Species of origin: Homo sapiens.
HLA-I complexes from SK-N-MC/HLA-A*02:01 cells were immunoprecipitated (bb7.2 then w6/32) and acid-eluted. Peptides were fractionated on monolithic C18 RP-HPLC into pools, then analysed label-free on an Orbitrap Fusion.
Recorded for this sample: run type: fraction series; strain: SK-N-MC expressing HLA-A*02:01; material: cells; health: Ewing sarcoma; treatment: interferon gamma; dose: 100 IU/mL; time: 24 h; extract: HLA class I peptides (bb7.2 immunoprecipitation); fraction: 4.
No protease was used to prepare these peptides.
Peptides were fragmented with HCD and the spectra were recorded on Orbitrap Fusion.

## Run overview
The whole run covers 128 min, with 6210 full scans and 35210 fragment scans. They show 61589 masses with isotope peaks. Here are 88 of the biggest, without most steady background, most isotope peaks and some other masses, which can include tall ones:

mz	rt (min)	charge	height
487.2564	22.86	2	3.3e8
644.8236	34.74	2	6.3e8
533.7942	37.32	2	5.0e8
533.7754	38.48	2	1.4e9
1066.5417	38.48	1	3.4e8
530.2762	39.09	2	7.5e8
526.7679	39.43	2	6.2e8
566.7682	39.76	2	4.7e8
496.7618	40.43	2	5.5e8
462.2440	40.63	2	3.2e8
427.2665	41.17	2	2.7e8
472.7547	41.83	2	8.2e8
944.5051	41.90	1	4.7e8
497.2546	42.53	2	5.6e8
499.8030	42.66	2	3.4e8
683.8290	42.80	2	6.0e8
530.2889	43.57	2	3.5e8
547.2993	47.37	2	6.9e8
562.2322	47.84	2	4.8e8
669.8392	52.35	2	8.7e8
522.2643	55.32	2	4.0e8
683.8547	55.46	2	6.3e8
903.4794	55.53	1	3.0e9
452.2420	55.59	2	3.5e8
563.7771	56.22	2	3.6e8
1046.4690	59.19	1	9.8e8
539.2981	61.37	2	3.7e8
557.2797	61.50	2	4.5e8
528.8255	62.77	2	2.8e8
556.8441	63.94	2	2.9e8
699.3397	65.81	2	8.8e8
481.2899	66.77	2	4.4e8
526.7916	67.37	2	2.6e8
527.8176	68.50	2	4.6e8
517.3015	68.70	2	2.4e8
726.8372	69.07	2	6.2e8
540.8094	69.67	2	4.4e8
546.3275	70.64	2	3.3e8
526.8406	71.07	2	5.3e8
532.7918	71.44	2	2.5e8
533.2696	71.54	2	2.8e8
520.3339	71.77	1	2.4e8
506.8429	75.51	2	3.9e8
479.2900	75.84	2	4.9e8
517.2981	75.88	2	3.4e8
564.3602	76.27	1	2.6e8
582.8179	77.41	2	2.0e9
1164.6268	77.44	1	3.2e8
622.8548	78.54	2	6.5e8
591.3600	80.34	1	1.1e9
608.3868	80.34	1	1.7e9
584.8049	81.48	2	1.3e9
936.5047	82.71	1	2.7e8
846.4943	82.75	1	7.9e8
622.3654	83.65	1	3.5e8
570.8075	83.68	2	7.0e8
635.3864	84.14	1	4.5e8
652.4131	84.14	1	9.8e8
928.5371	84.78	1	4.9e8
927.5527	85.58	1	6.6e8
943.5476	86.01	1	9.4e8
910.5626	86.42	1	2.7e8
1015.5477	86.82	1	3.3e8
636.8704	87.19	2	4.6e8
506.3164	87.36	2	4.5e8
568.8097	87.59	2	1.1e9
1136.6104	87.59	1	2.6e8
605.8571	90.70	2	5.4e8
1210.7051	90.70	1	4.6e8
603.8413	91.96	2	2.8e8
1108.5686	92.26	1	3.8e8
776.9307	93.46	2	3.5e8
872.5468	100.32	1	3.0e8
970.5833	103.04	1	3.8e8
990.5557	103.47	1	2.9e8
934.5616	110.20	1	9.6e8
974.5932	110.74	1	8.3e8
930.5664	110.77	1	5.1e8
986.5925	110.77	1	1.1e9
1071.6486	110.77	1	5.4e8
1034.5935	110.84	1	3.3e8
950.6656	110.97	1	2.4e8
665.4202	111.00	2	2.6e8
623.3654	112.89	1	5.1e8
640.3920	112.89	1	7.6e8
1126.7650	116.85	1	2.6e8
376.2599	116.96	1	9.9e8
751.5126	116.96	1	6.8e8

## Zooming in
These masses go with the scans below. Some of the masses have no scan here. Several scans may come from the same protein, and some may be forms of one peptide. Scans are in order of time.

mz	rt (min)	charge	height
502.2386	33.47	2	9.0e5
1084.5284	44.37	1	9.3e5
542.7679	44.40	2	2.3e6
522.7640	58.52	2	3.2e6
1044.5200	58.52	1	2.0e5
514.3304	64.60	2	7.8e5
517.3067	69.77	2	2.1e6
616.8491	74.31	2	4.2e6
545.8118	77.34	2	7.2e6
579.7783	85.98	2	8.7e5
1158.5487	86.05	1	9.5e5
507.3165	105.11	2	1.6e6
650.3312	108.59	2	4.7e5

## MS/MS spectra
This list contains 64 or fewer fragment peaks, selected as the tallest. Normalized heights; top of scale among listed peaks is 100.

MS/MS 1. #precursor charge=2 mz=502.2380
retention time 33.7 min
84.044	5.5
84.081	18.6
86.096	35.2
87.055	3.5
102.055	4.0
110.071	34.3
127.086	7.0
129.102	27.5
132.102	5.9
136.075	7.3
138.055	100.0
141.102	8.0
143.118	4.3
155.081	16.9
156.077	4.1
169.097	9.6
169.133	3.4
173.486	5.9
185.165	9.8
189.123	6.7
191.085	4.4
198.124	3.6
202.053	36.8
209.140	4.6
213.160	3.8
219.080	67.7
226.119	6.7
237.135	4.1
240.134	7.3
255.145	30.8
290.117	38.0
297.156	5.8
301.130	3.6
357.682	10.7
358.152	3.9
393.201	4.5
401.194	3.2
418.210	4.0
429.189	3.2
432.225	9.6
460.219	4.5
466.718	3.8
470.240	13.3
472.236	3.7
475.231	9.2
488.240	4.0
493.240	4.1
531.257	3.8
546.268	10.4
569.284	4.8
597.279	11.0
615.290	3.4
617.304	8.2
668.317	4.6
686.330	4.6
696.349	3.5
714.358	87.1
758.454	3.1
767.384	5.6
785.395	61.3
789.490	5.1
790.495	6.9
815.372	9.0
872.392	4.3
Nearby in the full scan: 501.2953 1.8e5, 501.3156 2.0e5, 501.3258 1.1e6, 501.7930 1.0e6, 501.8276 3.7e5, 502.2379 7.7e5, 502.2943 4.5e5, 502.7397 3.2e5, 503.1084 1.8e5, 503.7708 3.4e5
Assignments:
- y2 +HV, 255.15
- y3 +Y, 418.21
- y4 +G, 475.23
- y5 +A, 546.27
- y6 +A, 617.30
- y7 +P, 714.36
- y7++, 357.68
- y8 +A, 785.40
- y8++, 393.20
- y9++ +M(ox), 466.72
- b2 +AM(ox), 219.08
- b3 +A, 290.12
- y2-H2O, 237.14
- b2-CH4SO, 155.08
- b3-CH4SO, 226.12
- a2, 191.09
- prec-CH4SO++, 470.24
- int. AP-CO, 141.10
- int. AP, 169.10
- int. APA, 240.13
- int. PAAG, 297.16
- int. YH, 301.13
- int. GYH, 358.15
- int. AGYH, 429.19
- int. PAAGY, 460.22
- int. PAAGYH, 597.28
- imm H, 110.07
- imm Y, 136.08
Interpretation: AM(ox)APAAGYHV [high]

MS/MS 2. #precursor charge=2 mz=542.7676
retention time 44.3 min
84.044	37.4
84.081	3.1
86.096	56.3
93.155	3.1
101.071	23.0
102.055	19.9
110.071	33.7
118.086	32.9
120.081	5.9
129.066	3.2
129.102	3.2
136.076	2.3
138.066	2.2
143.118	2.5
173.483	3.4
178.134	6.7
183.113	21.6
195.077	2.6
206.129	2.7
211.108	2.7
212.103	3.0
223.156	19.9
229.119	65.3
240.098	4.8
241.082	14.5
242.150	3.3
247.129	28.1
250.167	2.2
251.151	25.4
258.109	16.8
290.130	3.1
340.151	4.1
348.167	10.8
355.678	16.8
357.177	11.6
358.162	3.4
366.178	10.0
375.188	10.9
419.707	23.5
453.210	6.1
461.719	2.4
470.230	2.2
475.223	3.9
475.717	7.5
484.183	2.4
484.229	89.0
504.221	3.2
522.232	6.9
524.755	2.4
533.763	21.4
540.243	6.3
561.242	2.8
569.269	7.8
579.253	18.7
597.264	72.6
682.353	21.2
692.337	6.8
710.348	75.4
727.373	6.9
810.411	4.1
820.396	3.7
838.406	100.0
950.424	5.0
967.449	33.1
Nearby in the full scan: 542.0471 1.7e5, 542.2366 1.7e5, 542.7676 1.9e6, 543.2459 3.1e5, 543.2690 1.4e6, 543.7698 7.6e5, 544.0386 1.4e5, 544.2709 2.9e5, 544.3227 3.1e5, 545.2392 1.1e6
Assignments:
- y1 +V, 118.09
- y2 +E, 247.13
- y3 +Q, 375.19
- b2 +HL, 251.15
- b3 +D, 366.18
- b4 +S, 453.21
- b5 +S, 540.24
- b6 +G, 597.26
- b7 +L, 710.35
- b7++, 355.68
- b8 +Q, 838.41
- b8++, 419.71
- b9 +E, 967.45
- b9++, 484.23
- y2-H2O, 229.12
- y3-H2O, 357.18
- y3-NH3, 358.16
- b3-H2O, 348.17
- b5-H2O, 522.23
- b6-H2O, 579.25
- b6-H2O++, 290.13
- b7-H2O, 692.34
- b8-H2O, 820.40
- b9-NH3, 950.42
- b9-H2O++, 475.22
- b9-NH3++, 475.72
- a2, 223.16
- a6, 569.27
- a7, 682.35
- a8, 810.41
- prec-H2O++, 533.76
- int. QE-H2O, 240.10
- int. LQ, 242.15
- int. QE, 258.11
- imm E-H2O, 84.04
- imm L/I, 86.10
- imm Q, 101.07
- imm E, 102.06
- imm H, 110.07
Interpretation: HLDSSGLQEV [high]

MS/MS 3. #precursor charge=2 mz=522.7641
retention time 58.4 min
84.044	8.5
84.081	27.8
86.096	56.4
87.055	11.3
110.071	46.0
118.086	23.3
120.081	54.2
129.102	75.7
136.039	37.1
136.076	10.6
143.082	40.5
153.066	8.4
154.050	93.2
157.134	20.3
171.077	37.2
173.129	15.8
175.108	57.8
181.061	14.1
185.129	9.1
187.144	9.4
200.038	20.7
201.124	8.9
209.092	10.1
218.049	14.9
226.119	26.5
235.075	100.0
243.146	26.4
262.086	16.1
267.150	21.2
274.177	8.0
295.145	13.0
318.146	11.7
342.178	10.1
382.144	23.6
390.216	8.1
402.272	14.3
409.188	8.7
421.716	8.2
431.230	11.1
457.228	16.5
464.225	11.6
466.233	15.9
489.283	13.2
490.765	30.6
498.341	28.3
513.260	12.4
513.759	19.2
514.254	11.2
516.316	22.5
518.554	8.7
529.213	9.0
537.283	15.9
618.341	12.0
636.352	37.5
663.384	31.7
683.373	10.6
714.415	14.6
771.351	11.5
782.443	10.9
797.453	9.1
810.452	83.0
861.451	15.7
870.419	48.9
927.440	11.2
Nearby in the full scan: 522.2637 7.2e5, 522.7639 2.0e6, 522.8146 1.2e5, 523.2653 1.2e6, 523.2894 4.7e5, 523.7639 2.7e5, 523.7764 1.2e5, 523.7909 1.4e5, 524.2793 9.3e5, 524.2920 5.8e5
Assignments:
- y1 +V, 118.09
- y2 +G, 175.11
- y3 +V, 274.18
- y4 +K, 402.27
- y5 +N, 516.32
- y6 +F, 663.38
- y7 +F, 810.45
- b2 +SM(ox), 235.08
- b3 +F, 382.14
- b4 +F, 529.21
- b6 +NK, 771.35
- b7 +V, 870.42
- b8 +G, 927.44
- b8++, 464.23
- b2-CH4SO, 171.08
- b3-CH4SO, 318.15
- prec-CH4SO++, 490.77
- prec-H2O++, 513.76
- prec-NH3++, 514.25
- int. FNK, 390.22
- int. FFN, 409.19
- int. FNKV, 489.28
- int. FFNK, 537.28
- imm K-NH3, 84.08
- imm N, 87.06
- imm F, 120.08
Interpretation: SM(ox)FFNKVGV [high]

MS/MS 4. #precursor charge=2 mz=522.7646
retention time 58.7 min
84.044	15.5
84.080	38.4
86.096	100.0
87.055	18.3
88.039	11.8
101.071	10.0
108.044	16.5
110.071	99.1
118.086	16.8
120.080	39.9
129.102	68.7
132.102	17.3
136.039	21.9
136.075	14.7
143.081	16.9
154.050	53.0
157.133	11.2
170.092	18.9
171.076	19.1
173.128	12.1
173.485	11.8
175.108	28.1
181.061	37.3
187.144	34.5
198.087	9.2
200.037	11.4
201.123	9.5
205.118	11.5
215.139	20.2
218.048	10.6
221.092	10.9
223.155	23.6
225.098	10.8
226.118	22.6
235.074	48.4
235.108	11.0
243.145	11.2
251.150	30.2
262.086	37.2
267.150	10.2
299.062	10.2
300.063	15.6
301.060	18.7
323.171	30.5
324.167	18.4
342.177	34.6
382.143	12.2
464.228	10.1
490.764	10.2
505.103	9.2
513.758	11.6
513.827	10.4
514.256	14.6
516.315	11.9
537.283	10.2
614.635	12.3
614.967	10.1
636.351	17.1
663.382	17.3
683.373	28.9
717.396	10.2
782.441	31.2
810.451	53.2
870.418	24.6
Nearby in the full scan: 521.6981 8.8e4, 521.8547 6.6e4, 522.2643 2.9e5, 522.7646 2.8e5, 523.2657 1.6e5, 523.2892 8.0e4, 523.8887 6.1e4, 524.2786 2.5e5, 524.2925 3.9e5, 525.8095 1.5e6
The same precursor as scan 3 and at about the same time. Shared peaks include scan 3's b3, b7, b8++, y1, y2, y5, y6 and y7.
Assignments:
- y1 +V, 118.09
- y2 +G, 175.11
- y5 +NKV, 516.32
- y6 +F, 663.38
- y7 +F, 810.45
- b2 +SM(ox), 235.07
- b3 +F, 382.14
- b7, 870.42
- b8++ +G, 464.23
- b2-CH4SO, 171.08
- prec-CH4SO++, 490.76
- prec-H2O++, 513.76
- imm K-NH3, 84.08
- imm N, 87.06
- imm F, 120.08
- prec-H2O++ isotope, 514.26
Interpretation: SM(ox)FFNKVGV [high]

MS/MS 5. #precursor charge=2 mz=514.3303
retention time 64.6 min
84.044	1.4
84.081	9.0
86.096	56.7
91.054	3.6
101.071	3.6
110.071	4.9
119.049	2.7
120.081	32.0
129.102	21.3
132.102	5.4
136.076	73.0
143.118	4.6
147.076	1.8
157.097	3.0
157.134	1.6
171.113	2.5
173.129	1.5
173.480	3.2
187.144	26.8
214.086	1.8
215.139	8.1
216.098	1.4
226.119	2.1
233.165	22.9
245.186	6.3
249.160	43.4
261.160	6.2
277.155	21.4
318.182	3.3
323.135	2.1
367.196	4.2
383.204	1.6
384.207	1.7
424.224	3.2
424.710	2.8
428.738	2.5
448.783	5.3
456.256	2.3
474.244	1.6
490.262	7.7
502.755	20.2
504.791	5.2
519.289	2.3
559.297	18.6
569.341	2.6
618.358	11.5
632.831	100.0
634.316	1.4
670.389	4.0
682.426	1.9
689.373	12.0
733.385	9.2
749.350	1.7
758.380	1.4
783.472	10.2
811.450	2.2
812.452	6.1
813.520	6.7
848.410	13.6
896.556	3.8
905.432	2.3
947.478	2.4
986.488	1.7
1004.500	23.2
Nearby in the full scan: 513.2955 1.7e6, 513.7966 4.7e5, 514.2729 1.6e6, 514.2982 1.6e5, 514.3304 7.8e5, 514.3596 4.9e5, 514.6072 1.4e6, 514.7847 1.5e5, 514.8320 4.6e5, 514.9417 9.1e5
Assignments:
- y1 +L, 132.10
- y2 +L, 245.19
- y7, 813.52
- b2 +TI, 215.14
- b6, 670.39
- b7 +I, 783.47
- b8 +L, 896.56
- b8++, 448.78
- b5-H2O++, 277.16
- a2, 187.14
- int. NNKV, 456.26
- imm K-NH3, 84.08
- imm L/I, 86.10
Interpretation: TINNKVILL [fairly high]

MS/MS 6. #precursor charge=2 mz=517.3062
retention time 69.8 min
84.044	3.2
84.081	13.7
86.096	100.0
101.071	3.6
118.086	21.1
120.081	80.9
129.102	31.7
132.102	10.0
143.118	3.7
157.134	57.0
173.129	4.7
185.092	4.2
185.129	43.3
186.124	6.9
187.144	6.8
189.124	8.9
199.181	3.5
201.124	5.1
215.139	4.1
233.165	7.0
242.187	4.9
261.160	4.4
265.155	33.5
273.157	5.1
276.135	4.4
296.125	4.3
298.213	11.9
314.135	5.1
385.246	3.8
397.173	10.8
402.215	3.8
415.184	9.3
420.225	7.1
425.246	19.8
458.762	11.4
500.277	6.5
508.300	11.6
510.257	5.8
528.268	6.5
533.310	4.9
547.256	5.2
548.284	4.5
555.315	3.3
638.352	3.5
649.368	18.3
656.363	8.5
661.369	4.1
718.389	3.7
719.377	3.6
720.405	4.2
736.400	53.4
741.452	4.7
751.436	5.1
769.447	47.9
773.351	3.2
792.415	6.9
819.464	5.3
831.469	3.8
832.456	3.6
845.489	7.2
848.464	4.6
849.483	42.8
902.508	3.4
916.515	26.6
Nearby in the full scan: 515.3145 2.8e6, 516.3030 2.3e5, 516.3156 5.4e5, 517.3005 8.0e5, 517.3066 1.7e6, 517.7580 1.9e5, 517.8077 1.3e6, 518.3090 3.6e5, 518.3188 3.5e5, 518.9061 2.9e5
Assignments:
- y1 +L, 132.10
- y2 +G, 189.12
- y6, 649.37
- y7 +S, 736.40
- y8 +L, 849.48
- y8++, 425.25
- b2 +AL, 185.13
- b3 +L, 298.21
- b4 +S, 385.25
- b8, 845.49
- b9 +G, 902.51
- y7-H2O, 718.39
- y7-NH3, 719.38
- y8-H2O, 831.47
- y8-NH3, 832.46
- a2, 157.13
- prec-H2O++, 508.30
- int. LS-CO, 173.13
- int. GK, 186.12
- int. LS, 201.12
- int. SGK, 273.16
- int. FQ, 276.14
- int. SGKF, 420.23
- imm Q-NH3, 84.04
- imm K-NH3, 84.08
- imm L/I, 86.10
- imm Q, 101.07
- imm F, 120.08
Interpretation: ALLSGKFQGL [high]
Looks chimeric with: KLPSETIFV, charge 2, m/z 517.30; its peaks: y1 118.09, b2 242.19, y2 265.16, b5 555.32, b6 656.36, b7 769.45, y7 792.42, b8 916.52

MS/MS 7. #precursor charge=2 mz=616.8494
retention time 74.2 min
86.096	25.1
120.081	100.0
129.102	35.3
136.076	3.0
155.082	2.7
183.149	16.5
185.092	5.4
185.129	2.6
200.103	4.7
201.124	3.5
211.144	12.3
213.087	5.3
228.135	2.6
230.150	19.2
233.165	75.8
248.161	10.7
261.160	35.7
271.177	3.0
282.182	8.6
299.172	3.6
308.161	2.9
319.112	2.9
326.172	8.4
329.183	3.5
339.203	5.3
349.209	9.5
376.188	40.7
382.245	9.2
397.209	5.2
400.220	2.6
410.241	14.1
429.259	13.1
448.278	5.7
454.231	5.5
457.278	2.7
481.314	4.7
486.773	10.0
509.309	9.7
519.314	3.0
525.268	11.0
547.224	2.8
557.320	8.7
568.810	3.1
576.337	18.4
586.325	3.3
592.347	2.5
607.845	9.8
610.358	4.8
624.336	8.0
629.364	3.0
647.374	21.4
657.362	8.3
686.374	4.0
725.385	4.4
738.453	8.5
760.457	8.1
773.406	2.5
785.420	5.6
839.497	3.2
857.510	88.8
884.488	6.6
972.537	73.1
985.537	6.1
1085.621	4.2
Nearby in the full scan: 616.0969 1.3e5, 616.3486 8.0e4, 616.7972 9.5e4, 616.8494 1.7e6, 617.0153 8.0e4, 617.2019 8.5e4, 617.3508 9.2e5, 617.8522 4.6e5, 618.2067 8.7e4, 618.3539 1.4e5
Assignments:
- y2 +KT, 248.16
- y3 +T, 349.21
- y4 +V, 448.28
- y5 +A, 519.31
- y6 +G, 576.34
- y7 +A, 647.37
- y8 +L, 760.46
- y9 +P, 857.51
- y9++, 429.26
- y10 +D, 972.54
- y10++, 486.77
- y11 +L, 1085.62
- b2 +FL, 261.16
- b3 +D, 376.19
- b5 +PL, 586.33
- b6 +A, 657.36
- b8 +GA, 785.42
- b9 +V, 884.49
- b10 +T, 985.54
- b11++ +K, 557.32
- y2-H2O, 230.15
- y7-H2O, 629.36
- y9-H2O, 839.50
- a2, 233.17
- prec-H2O++, 607.85
- int. PL-CO, 183.15
- int. DP-CO, 185.09
- int. LA, 185.13
- int. AGA, 200.10
- int. VT, 201.12
- int. PL, 211.14
- int. DP, 213.09
- int. GAV, 228.14
- int. PLA, 282.18
- int. AGAV, 299.17
- int. LDP, 326.17
- int. GAVT, 329.18
- int. PLAG, 339.20
- int. DPLA, 397.21
- int. PLAGA, 410.24
- int. PLAGAV, 509.31
- imm L/I, 86.10
- imm F, 120.08
Interpretation: FLDPLAGAVTKT [high]

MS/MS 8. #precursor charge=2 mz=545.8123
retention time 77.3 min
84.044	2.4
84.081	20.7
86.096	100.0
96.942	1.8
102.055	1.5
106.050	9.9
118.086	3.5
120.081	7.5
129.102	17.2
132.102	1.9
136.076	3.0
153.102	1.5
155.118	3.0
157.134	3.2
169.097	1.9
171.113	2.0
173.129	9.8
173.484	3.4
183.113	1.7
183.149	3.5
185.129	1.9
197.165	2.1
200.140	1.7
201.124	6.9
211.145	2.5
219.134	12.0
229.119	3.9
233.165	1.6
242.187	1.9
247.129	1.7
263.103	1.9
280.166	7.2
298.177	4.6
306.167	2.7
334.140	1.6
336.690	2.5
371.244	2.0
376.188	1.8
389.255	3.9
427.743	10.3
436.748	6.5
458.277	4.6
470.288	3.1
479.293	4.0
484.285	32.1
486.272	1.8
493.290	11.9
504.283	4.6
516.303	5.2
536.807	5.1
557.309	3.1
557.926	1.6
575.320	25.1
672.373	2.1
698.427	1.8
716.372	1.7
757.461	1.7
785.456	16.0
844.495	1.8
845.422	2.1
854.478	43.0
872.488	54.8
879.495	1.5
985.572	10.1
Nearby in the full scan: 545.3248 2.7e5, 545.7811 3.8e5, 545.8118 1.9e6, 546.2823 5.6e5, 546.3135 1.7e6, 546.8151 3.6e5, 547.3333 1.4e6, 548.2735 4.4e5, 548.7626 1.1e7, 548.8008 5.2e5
Assignments:
- y1 +S, 106.05
- y2 +I, 219.13
- y3 +S, 306.17
- y5 +PL, 516.30
- b2 +KL, 242.19
- b3 +F, 389.26
- b4 +D, 504.28
- b5 +A, 575.32
- b6 +P, 672.37
- b6++, 336.69
- b7 +L, 785.46
- b8 +S, 872.49
- b8++, 436.75
- b9 +I, 985.57
- b9++, 493.29
- y2-H2O, 201.12
- b3-H2O, 371.24
- b4-H2O, 486.27
- b5-H2O, 557.31
- b8-H2O, 854.48
- b8-H2O++, 427.74
- b9-H2O++, 484.29
- a7, 757.46
- a8, 844.50
- prec-H2O++, 536.81
- int. AP, 169.10
- int. PL-CO, 183.15
- int. PL, 211.15
- int. FD, 263.10
- int. PLS-H2O, 280.17
- int. PLS, 298.18
- int. FDA, 334.14
- int. LFD, 376.19
- imm K-NH3, 84.08
- imm L/I, 86.10
- imm F, 120.08
Interpretation: KLFDAPLSIS [high]

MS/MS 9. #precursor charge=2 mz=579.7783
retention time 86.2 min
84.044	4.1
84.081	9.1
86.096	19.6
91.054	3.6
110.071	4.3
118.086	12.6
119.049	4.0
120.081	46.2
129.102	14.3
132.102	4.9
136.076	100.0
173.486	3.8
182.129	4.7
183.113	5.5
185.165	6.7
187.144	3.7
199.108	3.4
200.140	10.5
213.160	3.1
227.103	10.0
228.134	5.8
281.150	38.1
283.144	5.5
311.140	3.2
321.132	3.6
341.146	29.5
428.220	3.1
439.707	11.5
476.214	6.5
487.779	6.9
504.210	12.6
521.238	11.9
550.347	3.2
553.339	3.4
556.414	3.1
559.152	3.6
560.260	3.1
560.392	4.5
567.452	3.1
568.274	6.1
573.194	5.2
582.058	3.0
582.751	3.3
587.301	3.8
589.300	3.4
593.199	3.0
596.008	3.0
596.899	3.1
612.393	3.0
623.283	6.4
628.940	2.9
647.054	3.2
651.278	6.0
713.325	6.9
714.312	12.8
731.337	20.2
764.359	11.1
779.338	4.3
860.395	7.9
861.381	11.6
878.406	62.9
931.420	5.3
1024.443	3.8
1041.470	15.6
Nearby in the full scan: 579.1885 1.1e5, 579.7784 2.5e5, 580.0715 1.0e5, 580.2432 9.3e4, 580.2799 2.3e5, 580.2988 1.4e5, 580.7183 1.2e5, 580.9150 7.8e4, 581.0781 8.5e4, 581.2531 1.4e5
Assignments:
- y1 +V, 118.09
- y2 +Y, 281.15
- y3 +F, 428.22
- y7, 931.42
- b2 +QV, 228.13
- b5 +PEN, 568.27
- b6 +Y, 731.34
- b7 +F, 878.41
- b8 +Y, 1041.47
- b6-H2O, 713.33
- b6-NH3, 714.31
- b7-H2O, 860.40
- b7-NH3, 861.38
- b8-NH3, 1024.44
- a2, 200.14
- int. PE-CO, 199.11
- int. PE, 227.10
- int. YF-CO, 283.14
- int. YF, 311.14
- int. PEN, 341.15
- int. PENY, 504.21
- int. PENYF, 651.28
- imm E-H2O, 84.04
- imm F, 120.08
- imm Y, 136.08
Interpretation: QVPENYFYV [high]

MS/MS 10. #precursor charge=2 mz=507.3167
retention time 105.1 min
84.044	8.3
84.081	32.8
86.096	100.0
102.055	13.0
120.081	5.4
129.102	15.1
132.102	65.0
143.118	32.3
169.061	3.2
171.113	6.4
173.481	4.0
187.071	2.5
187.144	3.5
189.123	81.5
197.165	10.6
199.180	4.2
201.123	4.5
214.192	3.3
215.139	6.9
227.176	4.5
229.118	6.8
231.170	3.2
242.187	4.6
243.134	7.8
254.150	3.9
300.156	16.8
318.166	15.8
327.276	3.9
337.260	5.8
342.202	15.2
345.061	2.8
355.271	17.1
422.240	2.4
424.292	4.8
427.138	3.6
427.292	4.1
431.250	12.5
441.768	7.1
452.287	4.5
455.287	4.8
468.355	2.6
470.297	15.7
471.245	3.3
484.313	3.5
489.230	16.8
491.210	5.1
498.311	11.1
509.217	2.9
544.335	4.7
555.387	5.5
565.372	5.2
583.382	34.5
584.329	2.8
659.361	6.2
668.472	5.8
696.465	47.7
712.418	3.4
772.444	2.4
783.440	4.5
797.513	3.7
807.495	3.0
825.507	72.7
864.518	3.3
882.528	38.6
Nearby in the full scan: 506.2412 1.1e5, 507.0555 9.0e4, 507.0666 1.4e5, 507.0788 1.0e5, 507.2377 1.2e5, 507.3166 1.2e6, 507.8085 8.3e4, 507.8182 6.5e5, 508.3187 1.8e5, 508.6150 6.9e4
Assignments:
- y1 +L, 132.10
- y2 +G, 189.12
- y3 +E, 318.17
- y4 +L, 431.25
- y5 +L, 544.34
- y6 +D, 659.36
- y7 +L, 772.44
- b2 +KL, 242.19
- b3 +L, 355.27
- b4 +D, 470.30
- b5 +L, 583.38
- b6 +L, 696.47
- b7 +E, 825.51
- b8 +G, 882.53
- b8++, 441.77
- y2-H2O, 171.11
- y3-H2O, 300.16
- b3-H2O, 337.26
- b4-H2O, 452.29
- b5-H2O, 565.37
- b7-H2O, 807.50
- b8-H2O, 864.52
- a2, 214.19
- a3, 327.28
- a5, 555.39
- a6, 668.47
- a7, 797.51
- prec-H2O++, 498.31
- int. EG-H2O, 169.06
- int. EG, 187.07
- int. LL-CO, 199.18
- int. LD-CO, 201.12
- int. LE-CO, 215.14
- int. LL, 227.18
- int. LD, 229.12
- int. LE, 243.13
- int. LLD, 342.20
- int. LLDL, 455.29
- int. DLLE, 471.25
- imm E-H2O, 84.04
- imm K-NH3, 84.08
- imm L/I, 86.10
- imm E, 102.06
Interpretation: KLLDLLEGL [high]

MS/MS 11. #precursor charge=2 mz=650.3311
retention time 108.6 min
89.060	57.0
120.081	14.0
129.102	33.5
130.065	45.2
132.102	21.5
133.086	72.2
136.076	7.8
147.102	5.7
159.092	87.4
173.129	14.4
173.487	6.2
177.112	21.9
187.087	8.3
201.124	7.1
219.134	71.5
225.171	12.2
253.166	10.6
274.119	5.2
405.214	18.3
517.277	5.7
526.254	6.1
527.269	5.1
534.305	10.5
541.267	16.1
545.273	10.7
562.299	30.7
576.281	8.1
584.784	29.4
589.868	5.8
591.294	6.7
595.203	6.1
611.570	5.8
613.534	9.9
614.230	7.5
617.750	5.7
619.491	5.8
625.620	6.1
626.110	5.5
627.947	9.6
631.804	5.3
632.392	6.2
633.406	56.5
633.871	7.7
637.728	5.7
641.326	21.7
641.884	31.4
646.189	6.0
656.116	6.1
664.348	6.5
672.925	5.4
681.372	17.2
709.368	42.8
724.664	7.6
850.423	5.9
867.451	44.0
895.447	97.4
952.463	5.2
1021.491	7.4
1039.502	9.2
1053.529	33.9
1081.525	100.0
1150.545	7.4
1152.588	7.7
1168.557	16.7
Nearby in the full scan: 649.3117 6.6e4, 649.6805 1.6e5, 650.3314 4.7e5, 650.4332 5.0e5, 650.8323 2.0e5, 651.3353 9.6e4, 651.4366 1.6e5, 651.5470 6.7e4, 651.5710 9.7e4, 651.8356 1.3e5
Assignments:
- y1 +L, 132.10
- y2 +S, 219.13
- y3 +W, 405.21
- y4 +W, 591.29
- b4, 562.30
- b5 +F, 709.37
- b6 +W, 895.45
- b7 +W, 1081.53
- b7++, 541.27
- b8 +S, 1168.56
- b8++, 584.78
- y2-H2O, 201.12
- b2-NH3, 253.17
- b4-NH3, 545.27
- b8-H2O, 1150.55
- a4, 534.31
- a5, 681.37
- a6, 867.45
- a7, 1053.53
- prec-H2O++, 641.33
- int. WS, 274.12
- imm F, 120.08
- imm Y, 136.08
- imm W, 159.09
Interpretation: RLYEFWWSL [high]

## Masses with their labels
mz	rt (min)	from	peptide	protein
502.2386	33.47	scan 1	AM(ox)APAAGYHV	GEMIN5
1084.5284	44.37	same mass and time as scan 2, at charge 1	HLDSSGLQEV	CDC25C
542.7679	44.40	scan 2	HLDSSGLQEV	CDC25C
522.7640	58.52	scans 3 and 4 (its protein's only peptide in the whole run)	SM(ox)FFNKVGV	TMEM104 (rests on one peptide)
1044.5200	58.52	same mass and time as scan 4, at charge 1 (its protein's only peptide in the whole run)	SM(ox)FFNKVGV	TMEM104 (rests on one peptide)
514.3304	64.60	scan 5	TINNKVILL	GEMIN5
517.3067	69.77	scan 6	ALLSGKFQGL	CDC25C
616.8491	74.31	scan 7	FLDPLAGAVTKT	WASH2P (or a close relative)
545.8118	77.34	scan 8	KLFDAPLSIS	WASH2P (or a close relative)
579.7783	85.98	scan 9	QVPENYFYV	WASH2P (or a close relative)
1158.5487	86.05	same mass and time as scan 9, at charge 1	QVPENYFYV	WASH2P (or a close relative)
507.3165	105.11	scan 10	KLLDLLEGL	UTRN
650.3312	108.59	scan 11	RLYEFWWSL	GEMIN5

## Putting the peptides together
- Scans 1, 5 and 11: 3 peptides of Gem-associated protein 5 (GEMIN5, Q8TEQ6). These scans cover residues 819-827, 951-960 and 1284-1292 of its 1508 residues.
- Scans 2 and 6: 2 peptides of M-phase inducer phosphatase 3 (CDC25C, P30307). These scans cover residues 98-107 and 312-321 of its 473 residues.
- Scans 7, 8 and 9: 3 peptides of WAS protein family homolog 2 (WASH2P, Q6VEQ5). These scans cover residues 188-199, 210-219 and 227-235 of its 465 residues. Each could also come from a close relative.